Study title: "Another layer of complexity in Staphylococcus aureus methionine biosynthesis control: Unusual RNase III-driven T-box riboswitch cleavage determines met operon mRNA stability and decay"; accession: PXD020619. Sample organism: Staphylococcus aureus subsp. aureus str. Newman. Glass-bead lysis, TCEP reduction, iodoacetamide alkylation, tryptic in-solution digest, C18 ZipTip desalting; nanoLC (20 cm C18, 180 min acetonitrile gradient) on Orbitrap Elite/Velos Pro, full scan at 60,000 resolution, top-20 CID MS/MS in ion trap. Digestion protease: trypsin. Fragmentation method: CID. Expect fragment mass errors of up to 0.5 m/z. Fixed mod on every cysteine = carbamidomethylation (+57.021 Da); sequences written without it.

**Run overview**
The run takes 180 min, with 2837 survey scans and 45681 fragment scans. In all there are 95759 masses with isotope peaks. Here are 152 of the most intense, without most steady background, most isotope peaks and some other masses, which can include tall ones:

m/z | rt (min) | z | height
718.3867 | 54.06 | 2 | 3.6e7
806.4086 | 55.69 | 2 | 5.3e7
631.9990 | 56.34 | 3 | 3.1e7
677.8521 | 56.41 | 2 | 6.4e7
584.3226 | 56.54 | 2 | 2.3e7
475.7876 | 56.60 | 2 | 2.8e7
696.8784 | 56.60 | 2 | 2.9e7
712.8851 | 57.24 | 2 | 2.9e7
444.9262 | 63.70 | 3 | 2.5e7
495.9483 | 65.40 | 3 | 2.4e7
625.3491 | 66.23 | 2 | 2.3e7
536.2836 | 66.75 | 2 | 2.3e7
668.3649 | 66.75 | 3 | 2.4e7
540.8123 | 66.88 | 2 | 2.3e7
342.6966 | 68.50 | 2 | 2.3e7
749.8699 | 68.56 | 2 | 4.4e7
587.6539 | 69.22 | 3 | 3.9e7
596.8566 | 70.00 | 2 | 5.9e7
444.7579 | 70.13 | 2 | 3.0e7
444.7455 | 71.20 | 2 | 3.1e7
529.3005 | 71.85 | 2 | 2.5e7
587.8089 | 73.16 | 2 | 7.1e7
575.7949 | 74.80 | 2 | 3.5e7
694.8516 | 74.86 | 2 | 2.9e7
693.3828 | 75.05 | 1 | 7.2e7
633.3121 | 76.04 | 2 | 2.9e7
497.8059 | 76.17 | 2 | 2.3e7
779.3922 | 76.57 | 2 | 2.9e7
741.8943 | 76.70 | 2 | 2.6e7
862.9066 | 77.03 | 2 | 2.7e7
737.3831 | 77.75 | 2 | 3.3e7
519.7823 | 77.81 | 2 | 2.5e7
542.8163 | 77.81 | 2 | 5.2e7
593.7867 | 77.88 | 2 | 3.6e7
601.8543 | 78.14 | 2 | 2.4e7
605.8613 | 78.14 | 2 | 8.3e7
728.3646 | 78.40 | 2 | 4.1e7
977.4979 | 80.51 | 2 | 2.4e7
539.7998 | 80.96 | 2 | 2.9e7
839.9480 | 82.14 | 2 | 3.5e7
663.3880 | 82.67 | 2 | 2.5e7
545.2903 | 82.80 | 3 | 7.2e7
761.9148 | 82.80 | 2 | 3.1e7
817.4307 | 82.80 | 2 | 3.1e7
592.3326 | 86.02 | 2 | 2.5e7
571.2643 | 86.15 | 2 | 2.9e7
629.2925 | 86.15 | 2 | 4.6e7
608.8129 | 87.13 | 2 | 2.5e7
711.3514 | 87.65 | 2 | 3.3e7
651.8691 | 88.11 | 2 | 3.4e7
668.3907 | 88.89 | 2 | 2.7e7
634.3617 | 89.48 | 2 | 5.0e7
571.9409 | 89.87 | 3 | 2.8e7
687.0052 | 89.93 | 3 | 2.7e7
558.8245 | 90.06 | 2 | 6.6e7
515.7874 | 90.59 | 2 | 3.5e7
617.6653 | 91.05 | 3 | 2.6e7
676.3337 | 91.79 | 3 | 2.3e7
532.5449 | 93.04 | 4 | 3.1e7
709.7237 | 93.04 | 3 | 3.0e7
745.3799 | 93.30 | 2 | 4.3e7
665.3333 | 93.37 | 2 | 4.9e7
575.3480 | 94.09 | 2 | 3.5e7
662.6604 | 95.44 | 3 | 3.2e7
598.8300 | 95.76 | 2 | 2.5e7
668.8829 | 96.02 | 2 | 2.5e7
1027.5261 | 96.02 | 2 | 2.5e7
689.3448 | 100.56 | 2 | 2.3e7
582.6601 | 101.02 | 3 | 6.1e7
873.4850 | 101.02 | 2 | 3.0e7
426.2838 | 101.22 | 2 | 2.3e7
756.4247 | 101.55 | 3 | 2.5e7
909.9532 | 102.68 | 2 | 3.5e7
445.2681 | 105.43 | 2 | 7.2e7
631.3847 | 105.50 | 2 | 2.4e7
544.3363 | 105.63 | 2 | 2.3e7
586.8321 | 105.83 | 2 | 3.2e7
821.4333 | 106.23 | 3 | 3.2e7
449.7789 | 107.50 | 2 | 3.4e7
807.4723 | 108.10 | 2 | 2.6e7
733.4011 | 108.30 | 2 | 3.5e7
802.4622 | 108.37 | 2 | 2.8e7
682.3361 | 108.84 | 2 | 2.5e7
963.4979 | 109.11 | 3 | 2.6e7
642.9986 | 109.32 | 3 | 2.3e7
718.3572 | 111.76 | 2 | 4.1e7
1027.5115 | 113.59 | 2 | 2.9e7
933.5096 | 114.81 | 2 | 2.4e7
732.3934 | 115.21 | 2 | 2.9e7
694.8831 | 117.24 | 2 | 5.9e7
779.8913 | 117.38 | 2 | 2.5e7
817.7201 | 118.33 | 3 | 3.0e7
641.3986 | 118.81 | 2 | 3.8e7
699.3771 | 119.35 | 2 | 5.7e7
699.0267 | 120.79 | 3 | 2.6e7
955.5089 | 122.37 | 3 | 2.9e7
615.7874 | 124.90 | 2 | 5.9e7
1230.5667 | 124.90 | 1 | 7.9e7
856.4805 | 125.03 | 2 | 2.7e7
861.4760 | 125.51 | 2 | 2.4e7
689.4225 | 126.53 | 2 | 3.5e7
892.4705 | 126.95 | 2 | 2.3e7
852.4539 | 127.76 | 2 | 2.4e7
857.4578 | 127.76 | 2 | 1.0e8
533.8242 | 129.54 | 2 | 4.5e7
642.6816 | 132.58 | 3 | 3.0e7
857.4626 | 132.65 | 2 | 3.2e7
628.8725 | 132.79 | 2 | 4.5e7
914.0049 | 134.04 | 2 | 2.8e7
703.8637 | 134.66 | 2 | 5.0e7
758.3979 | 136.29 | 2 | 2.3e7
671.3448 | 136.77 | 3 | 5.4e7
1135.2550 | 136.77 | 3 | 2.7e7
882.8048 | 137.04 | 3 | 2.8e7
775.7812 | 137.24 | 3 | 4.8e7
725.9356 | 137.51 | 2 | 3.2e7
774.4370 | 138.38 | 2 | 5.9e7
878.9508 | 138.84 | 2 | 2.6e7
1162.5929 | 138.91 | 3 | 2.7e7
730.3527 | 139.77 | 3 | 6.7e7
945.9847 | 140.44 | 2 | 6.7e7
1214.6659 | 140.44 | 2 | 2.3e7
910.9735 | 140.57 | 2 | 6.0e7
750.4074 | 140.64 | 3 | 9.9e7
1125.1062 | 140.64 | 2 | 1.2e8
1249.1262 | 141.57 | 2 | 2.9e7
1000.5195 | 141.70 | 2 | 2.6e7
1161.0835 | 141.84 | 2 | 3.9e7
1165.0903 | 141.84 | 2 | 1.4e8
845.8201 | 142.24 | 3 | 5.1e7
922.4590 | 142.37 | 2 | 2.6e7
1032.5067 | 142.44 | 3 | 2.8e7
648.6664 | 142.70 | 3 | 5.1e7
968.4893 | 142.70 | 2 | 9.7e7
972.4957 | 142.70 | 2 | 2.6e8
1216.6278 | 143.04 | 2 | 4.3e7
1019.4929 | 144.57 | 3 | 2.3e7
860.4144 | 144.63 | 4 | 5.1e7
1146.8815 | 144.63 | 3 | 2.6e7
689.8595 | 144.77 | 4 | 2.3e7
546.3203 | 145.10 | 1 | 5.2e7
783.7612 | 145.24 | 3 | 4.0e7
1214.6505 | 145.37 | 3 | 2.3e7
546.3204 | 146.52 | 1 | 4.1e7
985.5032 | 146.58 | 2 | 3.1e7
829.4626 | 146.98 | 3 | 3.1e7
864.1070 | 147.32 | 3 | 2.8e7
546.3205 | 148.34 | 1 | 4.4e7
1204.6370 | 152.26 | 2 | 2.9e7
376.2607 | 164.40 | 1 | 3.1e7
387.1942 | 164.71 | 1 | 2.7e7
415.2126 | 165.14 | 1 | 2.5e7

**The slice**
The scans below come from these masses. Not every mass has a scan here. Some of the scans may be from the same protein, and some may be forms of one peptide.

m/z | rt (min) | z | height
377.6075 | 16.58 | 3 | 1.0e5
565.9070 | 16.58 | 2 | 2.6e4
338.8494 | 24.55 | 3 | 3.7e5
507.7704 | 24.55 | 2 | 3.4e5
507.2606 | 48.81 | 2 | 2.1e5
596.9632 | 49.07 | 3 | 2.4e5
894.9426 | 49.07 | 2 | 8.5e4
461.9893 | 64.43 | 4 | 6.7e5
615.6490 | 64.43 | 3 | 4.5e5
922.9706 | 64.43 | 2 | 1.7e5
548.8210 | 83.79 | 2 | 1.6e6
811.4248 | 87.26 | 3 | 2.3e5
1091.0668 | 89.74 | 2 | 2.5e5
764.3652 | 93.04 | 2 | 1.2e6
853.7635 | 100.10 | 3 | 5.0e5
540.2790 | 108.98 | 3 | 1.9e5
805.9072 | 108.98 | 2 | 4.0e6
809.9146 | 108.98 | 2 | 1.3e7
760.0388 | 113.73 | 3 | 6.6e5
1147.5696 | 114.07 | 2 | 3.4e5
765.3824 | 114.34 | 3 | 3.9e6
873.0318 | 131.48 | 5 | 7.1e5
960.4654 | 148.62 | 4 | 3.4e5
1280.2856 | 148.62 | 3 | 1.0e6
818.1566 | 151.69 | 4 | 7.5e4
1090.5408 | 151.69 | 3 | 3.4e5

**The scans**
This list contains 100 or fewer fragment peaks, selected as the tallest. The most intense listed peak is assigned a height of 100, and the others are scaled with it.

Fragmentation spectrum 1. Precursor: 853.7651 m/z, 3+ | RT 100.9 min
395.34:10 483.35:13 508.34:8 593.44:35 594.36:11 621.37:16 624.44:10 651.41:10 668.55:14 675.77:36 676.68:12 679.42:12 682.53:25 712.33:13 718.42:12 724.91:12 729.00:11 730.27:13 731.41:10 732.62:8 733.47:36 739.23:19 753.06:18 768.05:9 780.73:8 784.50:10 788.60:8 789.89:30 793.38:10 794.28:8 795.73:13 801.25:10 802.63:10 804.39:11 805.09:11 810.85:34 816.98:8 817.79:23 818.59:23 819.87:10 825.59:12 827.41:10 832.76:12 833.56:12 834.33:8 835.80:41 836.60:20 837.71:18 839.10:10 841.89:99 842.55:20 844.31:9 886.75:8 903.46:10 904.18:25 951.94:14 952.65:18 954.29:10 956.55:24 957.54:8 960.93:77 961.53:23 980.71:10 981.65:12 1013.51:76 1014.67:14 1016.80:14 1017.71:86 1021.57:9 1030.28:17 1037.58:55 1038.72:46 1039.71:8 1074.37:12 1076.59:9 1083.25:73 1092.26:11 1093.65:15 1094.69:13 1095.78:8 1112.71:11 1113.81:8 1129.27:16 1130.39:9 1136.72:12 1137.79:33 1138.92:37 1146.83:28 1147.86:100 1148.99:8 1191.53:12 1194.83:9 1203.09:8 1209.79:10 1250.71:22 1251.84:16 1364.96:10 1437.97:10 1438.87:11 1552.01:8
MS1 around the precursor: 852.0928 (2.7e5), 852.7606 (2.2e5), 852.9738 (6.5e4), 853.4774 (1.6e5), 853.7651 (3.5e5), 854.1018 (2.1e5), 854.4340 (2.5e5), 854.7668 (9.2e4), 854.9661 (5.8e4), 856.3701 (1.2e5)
Putative IDs:
  EK(+8.01)EMLNDLIDSNK(+8.01)GPFNDNTIK(+8.01), probability 0.99
From: DAHP synthetase-chorismate mutase (NWMN_1630, A0A0H3K927)
Labelled peaks:
b3 395.34
y4 483.35
b4-H2O 508.34
b5-H2O 621.37
y12^2 675.77
y6 712.33
y13^2 733.47
y14-H2O^2 780.73
y14^2 789.89
b14^2 or b21^3 802.63
y21^3 810.85
b15-H2O^2 841.89
y16^2 904.18
y8 956.55
y8+i 957.54
y17^2 960.93
b17^2 or b8 981.65
y9 1013.51
y9+i 1014.67
y18^2 1017.71
b9-H2O 1076.59
y19^2 1083.25
b20-H2O^2 1137.79
b20^2 1146.83
y20^2 1147.86
b10-H2O 1191.53
b21^2 1203.09

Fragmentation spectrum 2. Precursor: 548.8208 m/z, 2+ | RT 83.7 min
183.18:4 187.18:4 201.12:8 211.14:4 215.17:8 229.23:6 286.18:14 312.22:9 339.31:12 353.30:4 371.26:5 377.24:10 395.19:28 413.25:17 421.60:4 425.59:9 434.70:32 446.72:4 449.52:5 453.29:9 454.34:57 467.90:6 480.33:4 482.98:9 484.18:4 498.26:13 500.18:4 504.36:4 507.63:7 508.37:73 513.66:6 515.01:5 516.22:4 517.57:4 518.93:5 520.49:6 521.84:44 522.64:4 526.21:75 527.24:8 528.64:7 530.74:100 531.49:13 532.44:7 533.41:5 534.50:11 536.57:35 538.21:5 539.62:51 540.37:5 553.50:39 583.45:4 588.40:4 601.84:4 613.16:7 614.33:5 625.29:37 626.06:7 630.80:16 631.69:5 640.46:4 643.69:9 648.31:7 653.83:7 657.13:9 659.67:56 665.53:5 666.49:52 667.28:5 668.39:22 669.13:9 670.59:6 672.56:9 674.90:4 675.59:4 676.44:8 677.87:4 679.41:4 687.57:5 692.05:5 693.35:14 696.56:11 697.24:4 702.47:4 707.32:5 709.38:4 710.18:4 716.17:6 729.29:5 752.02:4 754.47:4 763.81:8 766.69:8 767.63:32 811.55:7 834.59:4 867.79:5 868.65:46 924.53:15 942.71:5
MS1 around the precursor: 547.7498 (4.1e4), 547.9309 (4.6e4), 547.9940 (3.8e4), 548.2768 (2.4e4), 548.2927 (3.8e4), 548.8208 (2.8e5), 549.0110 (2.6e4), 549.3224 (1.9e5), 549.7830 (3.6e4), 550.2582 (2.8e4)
Putative IDs:
  EVTTIVDAIK(+8.01), probability 0.99
From: Aspartate transaminase (NWMN_1871, A0A0H3K9C1)
Labelled peaks:
a2 201.12
b2-H2O 211.14
b2 229.23
b3-H2O 312.22
y3 339.31
b4-H2O 413.25
y8^2 434.70
y4 454.34
precursor-H2O^2 539.62
y5 553.50
y6 666.49
y7 767.63
b8-H2O 811.55
y8 868.65
b9-H2O 924.53

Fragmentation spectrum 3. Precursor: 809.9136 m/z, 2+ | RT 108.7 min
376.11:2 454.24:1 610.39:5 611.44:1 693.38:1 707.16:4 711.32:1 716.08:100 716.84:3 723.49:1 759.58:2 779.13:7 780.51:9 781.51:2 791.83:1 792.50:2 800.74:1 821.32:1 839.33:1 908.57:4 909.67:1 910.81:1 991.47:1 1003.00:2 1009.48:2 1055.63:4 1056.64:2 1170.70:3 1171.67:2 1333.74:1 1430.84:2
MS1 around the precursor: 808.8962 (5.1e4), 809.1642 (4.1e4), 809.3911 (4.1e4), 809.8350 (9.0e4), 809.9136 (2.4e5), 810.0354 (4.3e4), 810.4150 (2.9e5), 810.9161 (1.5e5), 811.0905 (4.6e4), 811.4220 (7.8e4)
Putative IDs:
  TSPYDFQGLGVEGLK(+8.01), probability 0.99
From: DAHP synthetase-chorismate mutase (NWMN_1630, A0A0H3K927)
Labelled peaks:
y6 610.39
y6+i 611.44
b6 711.32
y13^2 716.08
y8 780.51
y8+i 781.51
y9 908.57
y9+i 909.67
b9-H2O 991.47
b9 1009.48
y10 1055.63
y10+i 1056.64
y11 1170.70
y11+i 1171.67

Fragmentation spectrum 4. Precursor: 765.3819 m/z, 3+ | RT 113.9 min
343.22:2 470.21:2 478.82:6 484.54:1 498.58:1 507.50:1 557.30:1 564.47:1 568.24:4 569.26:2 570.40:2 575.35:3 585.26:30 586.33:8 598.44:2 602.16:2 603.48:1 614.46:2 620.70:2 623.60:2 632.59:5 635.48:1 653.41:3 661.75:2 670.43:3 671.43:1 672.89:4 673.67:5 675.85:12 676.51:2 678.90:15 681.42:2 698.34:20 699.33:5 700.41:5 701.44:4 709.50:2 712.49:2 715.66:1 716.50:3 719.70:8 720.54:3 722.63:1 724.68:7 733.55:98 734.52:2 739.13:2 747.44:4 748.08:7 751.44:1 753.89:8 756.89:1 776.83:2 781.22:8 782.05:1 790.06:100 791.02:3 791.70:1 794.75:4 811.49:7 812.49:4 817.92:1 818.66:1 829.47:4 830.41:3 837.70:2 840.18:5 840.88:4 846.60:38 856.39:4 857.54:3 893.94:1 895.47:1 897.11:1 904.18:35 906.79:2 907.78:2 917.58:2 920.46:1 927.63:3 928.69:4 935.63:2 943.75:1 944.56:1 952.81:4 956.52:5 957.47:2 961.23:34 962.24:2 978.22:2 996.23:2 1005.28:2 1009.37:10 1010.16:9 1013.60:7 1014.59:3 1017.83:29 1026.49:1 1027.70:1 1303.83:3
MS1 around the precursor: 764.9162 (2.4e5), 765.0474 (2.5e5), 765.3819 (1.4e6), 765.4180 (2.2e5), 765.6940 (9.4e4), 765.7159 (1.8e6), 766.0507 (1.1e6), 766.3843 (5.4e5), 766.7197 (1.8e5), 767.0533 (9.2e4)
Against scan 1, the neutral mass is about 265.15 Da lighter. Recurring here: scan 1's y8, y12^2, y13^2, y14^2, y16^2, y17^2 and y18^2.
Putative IDs:
  EMLNDLIDSNK(+8.01)GPFNDNTIK(+8.01), probability 0.99
From: DAHP synthetase-chorismate mutase (NWMN_1630, A0A0H3K927)
Labelled peaks:
b5-H2O 585.26
b5-H2O+i 586.33
y5 598.44
y12^2 675.85
y18^3 678.90
b6-H2O 698.34
y13^2 733.55
y14^2 790.06
b7-H2O 811.49
b7-H2O+i 812.49
b7 829.47
y15^2 846.60
y16^2 904.18
y8 956.52
y8+i 957.47
y17^2 961.23
y18-NH3^2 1009.37
y18^2 1017.83

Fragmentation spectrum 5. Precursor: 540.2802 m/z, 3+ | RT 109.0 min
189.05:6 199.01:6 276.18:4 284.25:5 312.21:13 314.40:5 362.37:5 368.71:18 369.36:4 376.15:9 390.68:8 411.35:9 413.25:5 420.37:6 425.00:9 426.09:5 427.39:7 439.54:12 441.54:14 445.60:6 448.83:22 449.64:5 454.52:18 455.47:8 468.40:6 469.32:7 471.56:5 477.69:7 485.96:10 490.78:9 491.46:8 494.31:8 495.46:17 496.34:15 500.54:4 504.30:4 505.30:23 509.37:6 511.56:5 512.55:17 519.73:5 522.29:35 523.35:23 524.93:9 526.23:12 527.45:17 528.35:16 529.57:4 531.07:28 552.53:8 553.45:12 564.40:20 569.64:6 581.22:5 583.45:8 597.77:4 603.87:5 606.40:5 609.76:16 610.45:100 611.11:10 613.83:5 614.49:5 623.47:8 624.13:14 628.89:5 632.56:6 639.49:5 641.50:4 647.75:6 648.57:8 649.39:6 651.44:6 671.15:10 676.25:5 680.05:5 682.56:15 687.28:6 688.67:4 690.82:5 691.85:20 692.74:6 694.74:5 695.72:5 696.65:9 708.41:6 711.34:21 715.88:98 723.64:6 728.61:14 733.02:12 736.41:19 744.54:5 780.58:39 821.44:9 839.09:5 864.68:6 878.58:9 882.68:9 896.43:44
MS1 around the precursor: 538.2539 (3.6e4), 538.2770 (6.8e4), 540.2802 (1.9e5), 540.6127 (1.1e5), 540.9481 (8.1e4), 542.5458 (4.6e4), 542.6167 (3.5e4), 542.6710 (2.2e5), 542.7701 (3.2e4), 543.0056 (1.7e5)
The same neutral mass as scan 3, in a different charge state and at about the same time. Recurring here: scan 3's b6, y6, y8 and y13^2.
Putative IDs:
  TSPYDFQGLGVEGLK(+8.01), probability 0.99
From: DAHP synthetase-chorismate mutase (NWMN_1630, A0A0H3K927)
Labelled peaks:
y7^2 362.37
b7-H2O^2 411.35
b8^2 448.83
b9^2 505.30
b10-H2O^2 524.93
y5 553.45
b5 564.40
b11^2 583.45
y6 610.45
b6 711.34
y13^2 715.88
b14^2 733.02
y8 780.58
b7-H2O 821.44
b8 896.43

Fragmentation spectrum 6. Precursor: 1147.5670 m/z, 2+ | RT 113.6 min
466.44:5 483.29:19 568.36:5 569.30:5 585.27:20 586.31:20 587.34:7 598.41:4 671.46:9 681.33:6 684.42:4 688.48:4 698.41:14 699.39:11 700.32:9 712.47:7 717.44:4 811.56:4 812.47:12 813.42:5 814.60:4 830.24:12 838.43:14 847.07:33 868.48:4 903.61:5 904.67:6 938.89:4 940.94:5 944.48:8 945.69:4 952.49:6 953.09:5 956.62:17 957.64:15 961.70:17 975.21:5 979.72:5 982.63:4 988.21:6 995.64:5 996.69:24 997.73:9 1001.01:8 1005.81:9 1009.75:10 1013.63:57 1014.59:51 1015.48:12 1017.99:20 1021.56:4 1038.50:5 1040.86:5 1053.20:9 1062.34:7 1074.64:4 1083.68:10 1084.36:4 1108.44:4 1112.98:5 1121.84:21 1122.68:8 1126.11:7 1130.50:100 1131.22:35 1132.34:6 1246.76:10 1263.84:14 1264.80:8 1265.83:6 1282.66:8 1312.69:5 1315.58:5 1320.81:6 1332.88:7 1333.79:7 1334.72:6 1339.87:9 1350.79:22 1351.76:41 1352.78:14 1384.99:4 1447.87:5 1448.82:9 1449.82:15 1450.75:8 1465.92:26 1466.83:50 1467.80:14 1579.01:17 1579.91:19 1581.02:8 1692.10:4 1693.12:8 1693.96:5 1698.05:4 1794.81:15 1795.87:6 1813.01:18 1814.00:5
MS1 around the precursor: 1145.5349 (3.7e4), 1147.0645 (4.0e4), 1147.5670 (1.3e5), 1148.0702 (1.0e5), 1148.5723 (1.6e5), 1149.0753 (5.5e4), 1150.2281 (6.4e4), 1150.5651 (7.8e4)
Same neutral mass as scan 4, at another charge and at about the same time. Shared peaks include scan 4's y5, y8 and y18^2.
Putative IDs:
  EMLNDLIDSNK(+8.01)GPFNDNTIK(+8.01), probability 0.99
From: DAHP synthetase-chorismate mutase (NWMN_1630, A0A0H3K927)
Labelled peaks:
y4-NH3 466.44
y4 483.29
b5-H2O 585.27
b5-NH3 586.31
b5-NH3+i 587.34
y5 598.41
a6 688.48
b6-H2O 698.41
y6 712.47
b7-H2O 811.56
b7-NH3 812.47
b7-NH3+i 813.42
b8 944.48
y8 956.62
y9-H2O 995.64
y9-NH3 996.69
y9-NH3+i 997.73
y9 1013.63
y18^2 1017.99
y11-NH3 1246.76
y11 1263.84
b12-H2O 1320.81
y12-H2O 1332.88
y12-NH3 1333.79
y12-NH3+i 1334.72
y12 1350.79
y13-H2O 1447.87
y13-NH3 1448.82
y13 1465.92
y14 1579.01
y14+i 1579.91
y15 1692.10
b16-NH3 1794.81
b16-NH3+i 1795.87

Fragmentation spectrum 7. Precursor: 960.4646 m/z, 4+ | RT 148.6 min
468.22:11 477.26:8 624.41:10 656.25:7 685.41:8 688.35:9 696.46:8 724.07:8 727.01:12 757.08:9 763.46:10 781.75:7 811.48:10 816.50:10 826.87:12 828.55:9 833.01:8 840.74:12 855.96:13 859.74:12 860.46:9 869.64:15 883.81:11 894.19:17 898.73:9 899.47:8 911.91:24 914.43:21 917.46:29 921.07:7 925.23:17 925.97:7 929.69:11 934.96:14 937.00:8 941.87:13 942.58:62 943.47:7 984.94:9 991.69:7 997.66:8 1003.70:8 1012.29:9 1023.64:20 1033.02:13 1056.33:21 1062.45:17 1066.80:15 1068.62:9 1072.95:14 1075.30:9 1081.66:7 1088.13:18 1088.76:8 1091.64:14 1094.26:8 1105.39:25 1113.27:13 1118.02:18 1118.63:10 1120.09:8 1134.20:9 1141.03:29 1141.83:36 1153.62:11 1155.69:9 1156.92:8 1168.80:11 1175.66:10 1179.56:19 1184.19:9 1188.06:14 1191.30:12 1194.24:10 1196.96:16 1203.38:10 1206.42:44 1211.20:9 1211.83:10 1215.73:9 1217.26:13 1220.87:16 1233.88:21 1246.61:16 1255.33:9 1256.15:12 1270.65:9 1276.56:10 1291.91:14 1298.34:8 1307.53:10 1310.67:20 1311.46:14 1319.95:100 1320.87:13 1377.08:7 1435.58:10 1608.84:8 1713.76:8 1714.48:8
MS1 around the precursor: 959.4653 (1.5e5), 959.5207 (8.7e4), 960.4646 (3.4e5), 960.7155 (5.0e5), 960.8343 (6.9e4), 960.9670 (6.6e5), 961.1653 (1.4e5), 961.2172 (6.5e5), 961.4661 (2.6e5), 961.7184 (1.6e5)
Putative IDs:
  MNPLAQSLNEQLQQSNATAFTMLSDLGQNMFYPK(+8.01), probability 0.60
From: Aspartate transaminase (NWMN_1871, A0A0H3K9C1), if the peptide is right
Labelled peaks:
y7-H2O 917.46
b18^2 984.94
b10-NH3 1081.66
b20^2 1094.26
y9 1105.39
y23-H2O^2 1298.34
y11 1307.53
y25^2 1435.58

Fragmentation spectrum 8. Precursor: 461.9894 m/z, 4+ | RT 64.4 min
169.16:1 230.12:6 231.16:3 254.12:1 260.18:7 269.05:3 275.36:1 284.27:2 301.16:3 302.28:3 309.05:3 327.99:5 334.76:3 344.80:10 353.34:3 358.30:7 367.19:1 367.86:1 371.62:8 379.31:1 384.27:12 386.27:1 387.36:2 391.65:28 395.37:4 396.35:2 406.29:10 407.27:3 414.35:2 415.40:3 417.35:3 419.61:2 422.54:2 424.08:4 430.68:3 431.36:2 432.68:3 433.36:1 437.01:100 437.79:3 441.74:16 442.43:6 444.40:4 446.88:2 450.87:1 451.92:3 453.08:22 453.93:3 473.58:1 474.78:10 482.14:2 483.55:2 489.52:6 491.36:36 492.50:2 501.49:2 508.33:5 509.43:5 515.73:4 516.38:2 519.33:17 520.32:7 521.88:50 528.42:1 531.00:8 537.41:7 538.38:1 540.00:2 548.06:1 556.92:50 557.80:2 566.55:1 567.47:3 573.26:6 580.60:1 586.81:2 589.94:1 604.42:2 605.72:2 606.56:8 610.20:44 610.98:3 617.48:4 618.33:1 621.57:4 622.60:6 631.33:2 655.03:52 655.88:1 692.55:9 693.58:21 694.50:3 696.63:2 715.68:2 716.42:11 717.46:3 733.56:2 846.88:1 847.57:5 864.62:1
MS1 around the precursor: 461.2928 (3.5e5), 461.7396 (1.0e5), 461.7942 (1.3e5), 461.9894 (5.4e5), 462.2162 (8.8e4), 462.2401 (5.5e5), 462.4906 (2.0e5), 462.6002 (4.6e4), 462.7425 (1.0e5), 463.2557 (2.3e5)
Putative IDs:
  QGTHLPVMVDVTHSTGR(+10.01), probability 0.99
From: DAHP synthetase-chorismate mutase (NWMN_1630, A0A0H3K927)
Labelled peaks:
y7^2 384.27
b4-H2O 406.29
b4-H2O+i 407.27
y12^3 437.01
y8^2 441.74
y13^3 474.78
y9^2 491.36
b5-H2O 519.33
b5-H2O+i 520.32
b10-H2O^2 531.00
b5 537.41
b5+i 538.38
y10^2 556.92
y11^2 606.56
y12^2 655.03
b7-NH3 716.42
b7-NH3+i 717.46

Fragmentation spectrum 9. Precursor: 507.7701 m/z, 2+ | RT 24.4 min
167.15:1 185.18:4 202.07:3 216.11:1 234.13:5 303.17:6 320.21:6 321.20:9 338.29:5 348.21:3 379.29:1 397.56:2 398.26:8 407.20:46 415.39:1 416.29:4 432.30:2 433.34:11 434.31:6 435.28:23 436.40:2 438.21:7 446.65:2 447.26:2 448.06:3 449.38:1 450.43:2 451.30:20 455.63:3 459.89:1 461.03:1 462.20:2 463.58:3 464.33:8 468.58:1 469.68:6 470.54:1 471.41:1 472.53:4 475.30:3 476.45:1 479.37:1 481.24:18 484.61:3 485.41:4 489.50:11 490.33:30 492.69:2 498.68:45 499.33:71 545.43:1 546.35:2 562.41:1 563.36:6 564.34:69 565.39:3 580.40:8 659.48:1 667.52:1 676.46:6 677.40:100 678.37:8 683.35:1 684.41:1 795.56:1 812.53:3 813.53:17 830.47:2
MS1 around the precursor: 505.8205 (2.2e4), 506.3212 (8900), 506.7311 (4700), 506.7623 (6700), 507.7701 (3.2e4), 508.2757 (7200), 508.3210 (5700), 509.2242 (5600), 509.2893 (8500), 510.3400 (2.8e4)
Putative IDs:
  SNK(+8.01)LESYR(+10.01), probability 0.99
From: DAHP synthetase-chorismate mutase (NWMN_1630, A0A0H3K927)
Labelled peaks:
b2 202.07
b3-H2O 320.21
b3-NH3 321.20
b3 338.29
y2 348.21
y6-H2O^2 398.26
y6^2 407.20
b4-H2O 433.34
y3 435.28
y3+i 436.40
b4 451.30
y7^2 464.33
precursor-H2O^2 498.68
y4-H2O 546.35
b5-NH3 563.36
y4 564.34
y4+i 565.39
b5 580.40
y5 677.40
y5+i 678.37
b7-H2O 812.53
y6 813.53

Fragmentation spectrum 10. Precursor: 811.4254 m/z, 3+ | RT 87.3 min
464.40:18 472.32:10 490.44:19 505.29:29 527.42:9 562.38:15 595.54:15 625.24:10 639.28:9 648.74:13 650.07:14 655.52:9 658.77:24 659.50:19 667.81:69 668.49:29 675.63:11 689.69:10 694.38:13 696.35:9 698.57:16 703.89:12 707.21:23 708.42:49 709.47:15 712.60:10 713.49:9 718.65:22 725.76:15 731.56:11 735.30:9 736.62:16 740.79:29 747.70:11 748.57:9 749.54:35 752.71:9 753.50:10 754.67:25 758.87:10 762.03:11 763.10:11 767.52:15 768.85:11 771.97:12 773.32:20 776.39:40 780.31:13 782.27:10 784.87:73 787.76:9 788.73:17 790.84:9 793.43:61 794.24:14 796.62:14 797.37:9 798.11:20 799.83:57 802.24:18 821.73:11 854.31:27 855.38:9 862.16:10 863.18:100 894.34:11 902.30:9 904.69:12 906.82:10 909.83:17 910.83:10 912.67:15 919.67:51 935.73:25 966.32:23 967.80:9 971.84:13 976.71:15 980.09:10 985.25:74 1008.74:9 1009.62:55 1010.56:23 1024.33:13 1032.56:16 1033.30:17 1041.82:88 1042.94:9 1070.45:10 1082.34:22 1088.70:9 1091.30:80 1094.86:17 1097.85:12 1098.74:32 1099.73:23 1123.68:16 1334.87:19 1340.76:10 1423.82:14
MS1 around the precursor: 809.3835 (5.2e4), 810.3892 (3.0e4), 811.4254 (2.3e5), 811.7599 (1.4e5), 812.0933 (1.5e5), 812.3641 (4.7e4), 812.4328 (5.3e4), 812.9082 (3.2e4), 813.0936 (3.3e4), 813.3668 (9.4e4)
Putative IDs:
  DK(+8.01)VIMILNYPNNPTGYTPTHK(+8.01), probability 0.99
From: Aspartate transaminase (NWMN_1871, A0A0H3K9C1)
Labelled peaks:
b4 464.40
y4 490.44
y10^2 562.38
b5 595.54
b11^2 655.52
y12^2 667.81
b6 708.42
b6+i 709.47
b12^2 712.60
y13^2 749.54
b7 821.73
y15^2 863.18
y8 912.67
y16^2 919.67
b8 935.73
y17^2 985.25
y9 1009.62
y9+i 1010.56
y18^2 1041.82
y19^2 1091.30
b9 1098.74
b9+i 1099.73
y10 1123.68
y12 1334.87
b12 1423.82

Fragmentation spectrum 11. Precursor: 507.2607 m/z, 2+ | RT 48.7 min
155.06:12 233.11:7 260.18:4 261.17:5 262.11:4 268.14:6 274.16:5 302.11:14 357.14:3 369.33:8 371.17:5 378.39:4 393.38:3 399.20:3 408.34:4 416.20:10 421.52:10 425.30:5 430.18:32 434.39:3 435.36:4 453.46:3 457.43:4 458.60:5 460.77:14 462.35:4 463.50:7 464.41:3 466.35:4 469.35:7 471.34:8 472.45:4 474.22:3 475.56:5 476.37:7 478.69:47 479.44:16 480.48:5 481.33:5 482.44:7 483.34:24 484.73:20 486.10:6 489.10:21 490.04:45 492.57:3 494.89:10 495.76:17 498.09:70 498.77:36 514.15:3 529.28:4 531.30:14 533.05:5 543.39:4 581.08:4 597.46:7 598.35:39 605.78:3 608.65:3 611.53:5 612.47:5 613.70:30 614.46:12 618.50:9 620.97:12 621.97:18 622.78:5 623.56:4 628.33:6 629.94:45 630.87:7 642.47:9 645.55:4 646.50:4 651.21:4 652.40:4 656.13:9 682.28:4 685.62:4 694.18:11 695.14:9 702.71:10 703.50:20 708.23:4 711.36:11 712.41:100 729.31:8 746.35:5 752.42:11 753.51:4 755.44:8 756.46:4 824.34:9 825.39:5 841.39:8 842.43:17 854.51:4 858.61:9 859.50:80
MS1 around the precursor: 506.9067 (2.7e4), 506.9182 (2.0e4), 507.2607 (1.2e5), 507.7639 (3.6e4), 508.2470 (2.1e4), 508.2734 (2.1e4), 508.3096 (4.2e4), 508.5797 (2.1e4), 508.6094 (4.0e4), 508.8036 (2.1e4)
Relative to scan 6, this peptide measures about 1280.61 Da lighter. The peaks in common include that scan's y4, y5 and y6.
Putative IDs:
  GPFNDNTIK(+8.01), probability 0.99
From: DAHP synthetase-chorismate mutase (NWMN_1630, A0A0H3K927)
Labelled peaks:
b2 or y1 155.06
a3 274.16
b3 302.11
y3 369.33
b4-NH3 399.20
b4 416.20
y7^2 430.18
y4-NH3 466.35
y8^2 478.69
y4 483.34
precursor-H2O^2 498.09
b5 531.30
y5 598.35
b6-NH3 628.33
y6 712.41
b7-NH3 729.31
b7 746.35
b8-NH3 or y7-NH3 842.43
y7 859.50

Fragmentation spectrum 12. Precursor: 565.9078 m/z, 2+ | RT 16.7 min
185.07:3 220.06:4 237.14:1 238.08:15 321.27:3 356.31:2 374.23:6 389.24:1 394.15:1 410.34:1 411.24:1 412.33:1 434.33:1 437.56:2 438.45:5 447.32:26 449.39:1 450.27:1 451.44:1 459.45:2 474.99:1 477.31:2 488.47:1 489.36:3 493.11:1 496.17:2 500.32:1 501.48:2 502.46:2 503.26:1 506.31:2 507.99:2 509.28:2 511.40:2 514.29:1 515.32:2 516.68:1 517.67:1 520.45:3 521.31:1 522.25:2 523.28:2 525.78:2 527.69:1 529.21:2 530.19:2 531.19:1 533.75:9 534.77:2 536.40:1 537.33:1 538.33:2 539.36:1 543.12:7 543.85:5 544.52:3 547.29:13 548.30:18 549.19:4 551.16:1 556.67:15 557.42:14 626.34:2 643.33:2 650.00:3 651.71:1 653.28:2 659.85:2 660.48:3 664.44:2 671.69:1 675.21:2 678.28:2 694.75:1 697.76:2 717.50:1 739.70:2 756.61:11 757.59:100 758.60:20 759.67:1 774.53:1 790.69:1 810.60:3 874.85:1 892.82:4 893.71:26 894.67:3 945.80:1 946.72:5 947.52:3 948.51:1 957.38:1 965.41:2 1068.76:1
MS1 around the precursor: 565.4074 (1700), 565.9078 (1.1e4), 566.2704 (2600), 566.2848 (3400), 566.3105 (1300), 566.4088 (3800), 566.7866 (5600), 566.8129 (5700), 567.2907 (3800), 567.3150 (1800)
Putative IDs:
  TK(+8.01)K(+8.01)PILLK(+8.01)R(+10.01), probability 0.99
From: DAHP synthetase-chorismate mutase (NWMN_1630, A0A0H3K927)
Labelled peaks:
y1 185.07
b2-H2O 220.06
b2 238.08
y2 321.27
b3 374.23
y7^2 447.32
y4 547.29
precursor-H2O^2 556.67
y5-NH3 643.33
y5 660.48
y6 757.59
y6+i 758.60
b7 810.60
y7 893.71
y7+i 894.67
b8 946.72

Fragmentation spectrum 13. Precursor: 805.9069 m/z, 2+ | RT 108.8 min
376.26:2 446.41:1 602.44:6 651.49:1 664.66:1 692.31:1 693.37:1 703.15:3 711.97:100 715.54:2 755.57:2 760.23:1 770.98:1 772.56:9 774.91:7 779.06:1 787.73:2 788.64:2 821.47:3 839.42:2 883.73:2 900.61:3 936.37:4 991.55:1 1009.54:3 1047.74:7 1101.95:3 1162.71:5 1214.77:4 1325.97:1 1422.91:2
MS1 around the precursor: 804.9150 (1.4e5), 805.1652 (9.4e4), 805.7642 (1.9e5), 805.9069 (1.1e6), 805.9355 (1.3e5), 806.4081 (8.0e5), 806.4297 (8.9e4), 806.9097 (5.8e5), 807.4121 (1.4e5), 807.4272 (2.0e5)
Compared with scan 3, the neutral mass is about 8.01 Da lighter. Shared peaks include scan 3's b9. Shifted by that mass: scan 3's y6 to 602.44, y8 to 772.56, y9 to 900.61, y10 to 1047.74, y11 to 1162.71.
Putative IDs:
  TSPYDFQGLGVEGLK, probability 0.99
From: DAHP synthetase-chorismate mutase (NWMN_1630, A0A0H3K927)
Labelled peaks:
y4 446.41
y6 602.44
b6-H2O 693.37
y13-H2O^2 703.15
y13^2 711.97
y7 715.54
y8 772.56
b7-H2O 821.47
b7 839.42
y9 900.61
b9-H2O 991.55
b9 1009.54
y10 1047.74
y11 1162.71
y13 1422.91

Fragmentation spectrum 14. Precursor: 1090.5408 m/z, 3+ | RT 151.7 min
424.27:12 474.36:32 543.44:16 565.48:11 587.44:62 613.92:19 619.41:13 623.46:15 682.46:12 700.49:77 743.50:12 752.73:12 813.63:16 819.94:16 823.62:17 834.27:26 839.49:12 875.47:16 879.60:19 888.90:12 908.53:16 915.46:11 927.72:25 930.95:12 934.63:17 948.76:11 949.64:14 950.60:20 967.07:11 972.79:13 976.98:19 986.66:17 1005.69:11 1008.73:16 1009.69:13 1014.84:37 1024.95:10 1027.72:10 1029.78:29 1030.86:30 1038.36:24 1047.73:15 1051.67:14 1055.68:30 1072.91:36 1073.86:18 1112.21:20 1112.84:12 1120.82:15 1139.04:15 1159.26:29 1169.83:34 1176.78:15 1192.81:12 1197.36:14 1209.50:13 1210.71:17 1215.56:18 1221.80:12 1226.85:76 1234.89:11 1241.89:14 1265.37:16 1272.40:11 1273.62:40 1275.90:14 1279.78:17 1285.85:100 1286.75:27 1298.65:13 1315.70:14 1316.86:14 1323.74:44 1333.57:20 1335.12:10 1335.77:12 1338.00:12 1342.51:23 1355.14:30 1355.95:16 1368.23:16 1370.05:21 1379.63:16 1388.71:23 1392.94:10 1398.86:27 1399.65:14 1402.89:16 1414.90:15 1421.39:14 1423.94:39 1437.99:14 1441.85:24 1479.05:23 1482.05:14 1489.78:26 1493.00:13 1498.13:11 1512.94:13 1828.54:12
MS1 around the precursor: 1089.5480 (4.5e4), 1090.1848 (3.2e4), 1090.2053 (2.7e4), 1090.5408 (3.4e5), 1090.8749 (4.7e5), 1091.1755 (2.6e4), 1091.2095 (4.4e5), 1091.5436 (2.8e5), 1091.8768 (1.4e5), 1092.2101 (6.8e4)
Putative IDs:
  GLSATIEEFVYAAEYIASQGNQNIILCER(+10.01), probability 0.99
From: DAHP synthetase-chorismate mutase (NWMN_1630, A0A0H3K927)
Labelled peaks:
y3 474.36
b6 543.44
y4 587.44
y10^2 613.92
y5-H2O 682.46
y5 700.49
y6 813.63
b16^2 879.60
y7 927.72
b18-H2O^2 949.64
y18^2 1030.86
b10 1047.73
y8 1055.68
y19^2 1112.21
y9 1169.83
b11 1210.71
y10 1226.85
b24^2 1285.85
b25^2 1342.51
b26^2 1398.86
y12 1441.85
b27^2 1479.05
y13 1512.94

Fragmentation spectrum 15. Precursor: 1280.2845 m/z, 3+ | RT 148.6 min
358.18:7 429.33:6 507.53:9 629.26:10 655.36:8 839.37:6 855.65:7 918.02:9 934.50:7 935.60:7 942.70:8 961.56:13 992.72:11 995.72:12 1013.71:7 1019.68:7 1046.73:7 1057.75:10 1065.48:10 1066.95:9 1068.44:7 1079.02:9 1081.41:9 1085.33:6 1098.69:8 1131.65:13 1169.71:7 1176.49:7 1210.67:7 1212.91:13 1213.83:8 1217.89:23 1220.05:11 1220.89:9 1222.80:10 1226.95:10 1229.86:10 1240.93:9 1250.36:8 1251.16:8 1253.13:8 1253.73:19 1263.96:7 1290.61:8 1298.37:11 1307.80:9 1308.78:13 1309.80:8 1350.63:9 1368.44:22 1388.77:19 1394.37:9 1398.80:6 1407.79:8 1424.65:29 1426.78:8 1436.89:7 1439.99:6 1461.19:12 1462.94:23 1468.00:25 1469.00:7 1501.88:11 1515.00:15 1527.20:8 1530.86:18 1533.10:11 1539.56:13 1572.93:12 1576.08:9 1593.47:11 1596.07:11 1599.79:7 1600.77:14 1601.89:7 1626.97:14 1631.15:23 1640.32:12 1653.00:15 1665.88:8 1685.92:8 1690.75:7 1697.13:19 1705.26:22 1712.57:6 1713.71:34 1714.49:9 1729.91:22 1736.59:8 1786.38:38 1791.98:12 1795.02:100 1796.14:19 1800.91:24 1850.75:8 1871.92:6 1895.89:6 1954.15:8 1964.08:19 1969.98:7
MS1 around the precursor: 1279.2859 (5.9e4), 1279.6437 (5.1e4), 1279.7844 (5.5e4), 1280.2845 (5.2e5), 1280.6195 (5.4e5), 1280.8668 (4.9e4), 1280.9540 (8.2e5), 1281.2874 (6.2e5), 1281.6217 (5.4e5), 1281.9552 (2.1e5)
Putative IDs:
  MNPLAQSLNEQLQQSNATAFTMLSDLGQNMFYPK(+8.01), probability 0.90
From: Aspartate transaminase (NWMN_1871, A0A0H3K9C1)
Labelled peaks:
b6 655.36
b8 855.65
b17^2 934.50
y7 935.60
y8 992.72
y19^2 1079.02
b10-NH3 1081.41
b10 1098.69
y11-NH3 1290.61
b26^2 1424.65
y25-H2O^2 1426.78
y14 1653.00
b15-NH3 1665.88

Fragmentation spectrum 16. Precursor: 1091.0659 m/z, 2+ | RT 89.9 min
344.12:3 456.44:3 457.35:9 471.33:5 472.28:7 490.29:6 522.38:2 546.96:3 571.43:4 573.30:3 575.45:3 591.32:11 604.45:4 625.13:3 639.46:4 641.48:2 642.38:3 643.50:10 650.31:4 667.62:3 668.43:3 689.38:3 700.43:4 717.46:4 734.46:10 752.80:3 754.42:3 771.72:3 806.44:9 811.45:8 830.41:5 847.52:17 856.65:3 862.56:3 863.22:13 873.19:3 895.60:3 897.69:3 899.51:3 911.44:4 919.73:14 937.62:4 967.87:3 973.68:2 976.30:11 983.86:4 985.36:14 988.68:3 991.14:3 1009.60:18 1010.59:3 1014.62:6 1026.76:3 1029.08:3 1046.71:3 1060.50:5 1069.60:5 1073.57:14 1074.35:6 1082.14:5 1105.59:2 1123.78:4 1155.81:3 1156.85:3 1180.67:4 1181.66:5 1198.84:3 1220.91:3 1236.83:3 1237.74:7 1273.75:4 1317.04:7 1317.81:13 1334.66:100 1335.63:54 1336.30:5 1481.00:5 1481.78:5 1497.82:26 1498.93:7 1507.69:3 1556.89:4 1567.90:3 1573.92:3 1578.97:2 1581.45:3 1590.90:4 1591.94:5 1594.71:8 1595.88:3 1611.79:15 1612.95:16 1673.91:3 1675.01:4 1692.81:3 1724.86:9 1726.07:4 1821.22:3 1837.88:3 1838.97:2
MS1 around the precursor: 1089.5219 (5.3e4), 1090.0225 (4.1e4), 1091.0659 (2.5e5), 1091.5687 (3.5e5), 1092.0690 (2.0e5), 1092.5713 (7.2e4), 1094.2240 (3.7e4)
Relative to scan 10, this peptide measures about 251.14 Da lighter. Recurring here: that scan's y4, y9, y12, y15^2, y16^2 and y17^2. Shifted by that mass: that scan's b6 to 457.35 (b4 here), b9 to 847.52 (b7 here).
Putative IDs:
  VIMILNYPNNPTGYTPTHK(+8.01), probability 0.99
From: Aspartate transaminase (NWMN_1871, A0A0H3K9C1)
Labelled peaks:
b4 457.35
y4-H2O 472.28
y4 490.29
y5-H2O 573.30
y5 591.32
y6 754.42
y14^2 806.44
y7 811.45
b7-NH3 830.41
b7 847.52
y15^2 863.22
y16^2 919.73
y17-H2O^2 976.30
y17^2 985.36
y9 1009.60
y9+i 1010.59
precursor-H2O^2 1082.14
y10-H2O 1105.59
y11 1237.74
y12 1334.66
y12+i 1335.63
y13 1497.82
y13+i 1498.93
b14 1590.90
y14 1611.79
y14+i 1612.95
b15-H2O 1673.91
y15 1724.86
y16 1837.88
y16+i 1838.97

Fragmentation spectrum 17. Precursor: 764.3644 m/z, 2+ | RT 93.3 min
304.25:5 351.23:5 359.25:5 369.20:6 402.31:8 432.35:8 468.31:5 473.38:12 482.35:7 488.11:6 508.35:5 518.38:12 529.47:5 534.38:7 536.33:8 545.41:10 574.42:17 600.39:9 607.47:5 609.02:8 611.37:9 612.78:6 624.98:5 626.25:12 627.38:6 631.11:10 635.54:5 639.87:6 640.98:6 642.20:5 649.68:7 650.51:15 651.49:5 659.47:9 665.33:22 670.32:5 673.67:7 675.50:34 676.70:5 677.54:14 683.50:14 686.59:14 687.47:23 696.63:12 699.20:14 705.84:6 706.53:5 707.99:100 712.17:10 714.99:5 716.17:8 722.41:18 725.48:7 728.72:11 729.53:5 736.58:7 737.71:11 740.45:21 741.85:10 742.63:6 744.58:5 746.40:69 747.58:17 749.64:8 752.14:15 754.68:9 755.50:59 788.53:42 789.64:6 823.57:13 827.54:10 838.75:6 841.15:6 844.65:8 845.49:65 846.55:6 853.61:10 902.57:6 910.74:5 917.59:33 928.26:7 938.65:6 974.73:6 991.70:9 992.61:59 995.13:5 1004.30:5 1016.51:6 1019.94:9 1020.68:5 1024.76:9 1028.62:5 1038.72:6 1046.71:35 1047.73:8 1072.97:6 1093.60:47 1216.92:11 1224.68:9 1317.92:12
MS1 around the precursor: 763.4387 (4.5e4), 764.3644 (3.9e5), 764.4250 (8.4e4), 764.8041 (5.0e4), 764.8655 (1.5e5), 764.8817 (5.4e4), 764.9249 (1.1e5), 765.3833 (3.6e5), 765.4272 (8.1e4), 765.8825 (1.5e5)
Putative IDs:
  VGFMTFGTSDQTTK(+8.01), probability 0.99
From: Aspartate transaminase (NWMN_1871, A0A0H3K9C1)
Labelled peaks:
b3 304.25
y4-NH3 468.31
a5 508.35
b5-H2O 518.38
b5 536.33
y5 600.39
b6-H2O 665.33
y12-H2O^2 677.54
b6 683.50
y12^2 686.59
y6 687.47
y13^2 714.99
b7-H2O 722.41
b7 740.45
precursor-H2O^2 755.50
y7 788.53
y7+i 789.64
b8-H2O 823.57
y8-H2O 827.54
y8 845.49
y8+i 846.55
y9 992.61
y10 1093.60
y11 1224.68

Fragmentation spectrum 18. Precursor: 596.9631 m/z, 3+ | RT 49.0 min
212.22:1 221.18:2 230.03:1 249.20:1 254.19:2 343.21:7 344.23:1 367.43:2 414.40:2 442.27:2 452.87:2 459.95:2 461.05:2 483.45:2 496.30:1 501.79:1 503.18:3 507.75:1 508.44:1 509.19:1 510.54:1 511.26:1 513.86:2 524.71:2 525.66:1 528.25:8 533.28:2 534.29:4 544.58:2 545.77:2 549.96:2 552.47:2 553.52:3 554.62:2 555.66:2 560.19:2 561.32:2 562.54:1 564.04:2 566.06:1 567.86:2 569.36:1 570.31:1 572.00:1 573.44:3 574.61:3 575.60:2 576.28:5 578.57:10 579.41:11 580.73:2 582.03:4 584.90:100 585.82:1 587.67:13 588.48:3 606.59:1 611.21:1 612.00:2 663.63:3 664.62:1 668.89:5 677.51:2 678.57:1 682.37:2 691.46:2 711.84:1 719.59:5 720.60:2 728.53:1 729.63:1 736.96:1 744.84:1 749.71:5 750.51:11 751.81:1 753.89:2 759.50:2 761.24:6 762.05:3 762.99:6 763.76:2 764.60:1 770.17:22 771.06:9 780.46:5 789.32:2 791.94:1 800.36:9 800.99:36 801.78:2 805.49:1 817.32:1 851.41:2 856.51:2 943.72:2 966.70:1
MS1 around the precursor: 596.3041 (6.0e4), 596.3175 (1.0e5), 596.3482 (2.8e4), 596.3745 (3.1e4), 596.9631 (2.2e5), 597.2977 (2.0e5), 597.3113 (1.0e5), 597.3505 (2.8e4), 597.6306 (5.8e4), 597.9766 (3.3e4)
Putative IDs:
  STTYNATIGMATNK(+8.01)DGK(+8.01), probability 0.99
From: Aspartate transaminase (NWMN_1871, A0A0H3K9C1)
Labelled peaks:
y11^2 576.28
y13^2 668.89
y14^2 750.51
b15-H2O^2 780.46
y15^2 800.99

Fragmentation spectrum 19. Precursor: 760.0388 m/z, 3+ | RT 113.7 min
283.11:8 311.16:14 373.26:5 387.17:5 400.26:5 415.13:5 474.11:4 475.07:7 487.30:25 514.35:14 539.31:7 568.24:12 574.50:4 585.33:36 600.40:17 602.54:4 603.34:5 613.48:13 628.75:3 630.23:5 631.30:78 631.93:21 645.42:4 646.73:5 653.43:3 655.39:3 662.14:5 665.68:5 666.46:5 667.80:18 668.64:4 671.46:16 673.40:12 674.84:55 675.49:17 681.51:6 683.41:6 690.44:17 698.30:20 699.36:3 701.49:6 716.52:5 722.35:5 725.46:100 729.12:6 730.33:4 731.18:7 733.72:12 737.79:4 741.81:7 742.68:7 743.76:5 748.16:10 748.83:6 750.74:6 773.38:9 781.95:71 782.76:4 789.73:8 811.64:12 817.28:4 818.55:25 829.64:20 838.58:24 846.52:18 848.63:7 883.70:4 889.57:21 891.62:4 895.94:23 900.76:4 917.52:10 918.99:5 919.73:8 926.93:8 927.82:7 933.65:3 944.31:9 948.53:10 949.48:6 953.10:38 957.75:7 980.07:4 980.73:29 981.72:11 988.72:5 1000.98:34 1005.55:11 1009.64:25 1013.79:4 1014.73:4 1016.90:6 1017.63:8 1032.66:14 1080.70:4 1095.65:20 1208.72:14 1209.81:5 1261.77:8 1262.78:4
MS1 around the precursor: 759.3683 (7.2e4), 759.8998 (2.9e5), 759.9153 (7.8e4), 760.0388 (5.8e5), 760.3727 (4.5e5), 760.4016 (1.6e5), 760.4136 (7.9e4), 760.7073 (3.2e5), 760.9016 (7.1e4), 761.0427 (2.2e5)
Compared with scan 4, this peptide measures about 16.03 Da lighter. Moved by the same mass, divided by the ion's charge: that scan's y12^2 to 667.80, y13^2 to 725.46, y14^2 to 781.95, y15^2 to 838.58, y16^2 to 895.94.
Putative IDs:
  EMLNDLIDSNKGPFNDNTIK, probability 0.99
From: DAHP synthetase-chorismate mutase (NWMN_1630, A0A0H3K927)
Labelled peaks:
b5-H2O 585.33
b5 603.34
y12^2 667.80
y18^3 673.40
b6-H2O 698.30
y13^2 725.46
y14^2 781.95
y15-H2O^2 or b7 829.64
y15^2 838.58
y16^2 895.94
y8 948.53
y8+i 949.48
y17^2 953.10
y9 1005.55
y18^2 1009.64

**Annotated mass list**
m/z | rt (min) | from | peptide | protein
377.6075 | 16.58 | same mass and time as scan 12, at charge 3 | TK(+8.01)K(+8.01)PILLK(+8.01)R(+10.01) | DAHP synthetase-chorismate mutase (A0A0H3K927)
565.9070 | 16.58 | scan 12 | TK(+8.01)K(+8.01)PILLK(+8.01)R(+10.01) | DAHP synthetase-chorismate mutase (A0A0H3K927)
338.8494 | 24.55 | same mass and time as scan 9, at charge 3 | SNK(+8.01)LESYR(+10.01) | DAHP synthetase-chorismate mutase (A0A0H3K927)
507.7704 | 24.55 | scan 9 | SNK(+8.01)LESYR(+10.01) | DAHP synthetase-chorismate mutase (A0A0H3K927)
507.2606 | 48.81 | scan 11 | GPFNDNTIK(+8.01) | DAHP synthetase-chorismate mutase (A0A0H3K927)
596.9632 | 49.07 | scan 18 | STTYNATIGMATNK(+8.01)DGK(+8.01) | Aspartate transaminase (A0A0H3K9C1)
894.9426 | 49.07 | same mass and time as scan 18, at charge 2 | STTYNATIGMATNK(+8.01)DGK(+8.01) | Aspartate transaminase (A0A0H3K9C1)
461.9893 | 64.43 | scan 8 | QGTHLPVMVDVTHSTGR(+10.01) | DAHP synthetase-chorismate mutase (A0A0H3K927)
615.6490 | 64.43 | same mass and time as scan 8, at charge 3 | QGTHLPVMVDVTHSTGR(+10.01) | DAHP synthetase-chorismate mutase (A0A0H3K927)
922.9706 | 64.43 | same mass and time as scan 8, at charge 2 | QGTHLPVMVDVTHSTGR(+10.01) | DAHP synthetase-chorismate mutase (A0A0H3K927)
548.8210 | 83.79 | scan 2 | EVTTIVDAIK(+8.01) | Aspartate transaminase (A0A0H3K9C1)
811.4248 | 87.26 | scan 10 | DK(+8.01)VIMILNYPNNPTGYTPTHK(+8.01) | Aspartate transaminase (A0A0H3K9C1)
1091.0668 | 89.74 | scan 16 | VIMILNYPNNPTGYTPTHK(+8.01) | Aspartate transaminase (A0A0H3K9C1)
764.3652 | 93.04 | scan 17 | VGFMTFGTSDQTTK(+8.01) | Aspartate transaminase (A0A0H3K9C1)
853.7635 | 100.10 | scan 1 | EK(+8.01)EMLNDLIDSNK(+8.01)GPFNDNTIK(+8.01) | DAHP synthetase-chorismate mutase (A0A0H3K927)
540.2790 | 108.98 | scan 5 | TSPYDFQGLGVEGLK(+8.01) | DAHP synthetase-chorismate mutase (A0A0H3K927)
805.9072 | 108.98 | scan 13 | TSPYDFQGLGVEGLK | DAHP synthetase-chorismate mutase (A0A0H3K927)
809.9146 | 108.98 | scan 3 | TSPYDFQGLGVEGLK(+8.01) | DAHP synthetase-chorismate mutase (A0A0H3K927)
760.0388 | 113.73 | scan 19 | EMLNDLIDSNKGPFNDNTIK | DAHP synthetase-chorismate mutase (A0A0H3K927)
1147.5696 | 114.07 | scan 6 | EMLNDLIDSNK(+8.01)GPFNDNTIK(+8.01) | DAHP synthetase-chorismate mutase (A0A0H3K927)
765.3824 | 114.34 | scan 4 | EMLNDLIDSNK(+8.01)GPFNDNTIK(+8.01) | DAHP synthetase-chorismate mutase (A0A0H3K927)
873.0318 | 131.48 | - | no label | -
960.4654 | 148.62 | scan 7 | MNPLAQSLNEQLQQSNATAFTMLSDLGQNMFYPK(+8.01) (uncertain) | Aspartate transaminase (A0A0H3K9C1), if the peptide is right
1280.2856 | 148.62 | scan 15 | MNPLAQSLNEQLQQSNATAFTMLSDLGQNMFYPK(+8.01) | Aspartate transaminase (A0A0H3K9C1)
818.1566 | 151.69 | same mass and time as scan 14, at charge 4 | GLSATIEEFVYAAEYIASQGNQNIILCER(+10.01) | DAHP synthetase-chorismate mutase (A0A0H3K927)
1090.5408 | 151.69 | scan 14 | GLSATIEEFVYAAEYIASQGNQNIILCER(+10.01) | DAHP synthetase-chorismate mutase (A0A0H3K927)

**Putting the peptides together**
- Scans 1, 3, 4, 5, 6, 8, 9, 11, 12, 13, 14 and 19: 8 peptides of DAHP synthetase-chorismate mutase (NWMN_1630, A0A0H3K927). These scans cover residues 2-9, 50-71, 158-172, 224-261 and 284-300 of its 363 residues.
- Scans 2, 10, 15, 16, 17 and 18: 6 peptides of Aspartate transaminase (NWMN_1871, A0A0H3K9C1). These scans cover residues 1-34, 45-61, 187-217 and 278-291 of its 428 residues. Scan 7 may belong here too.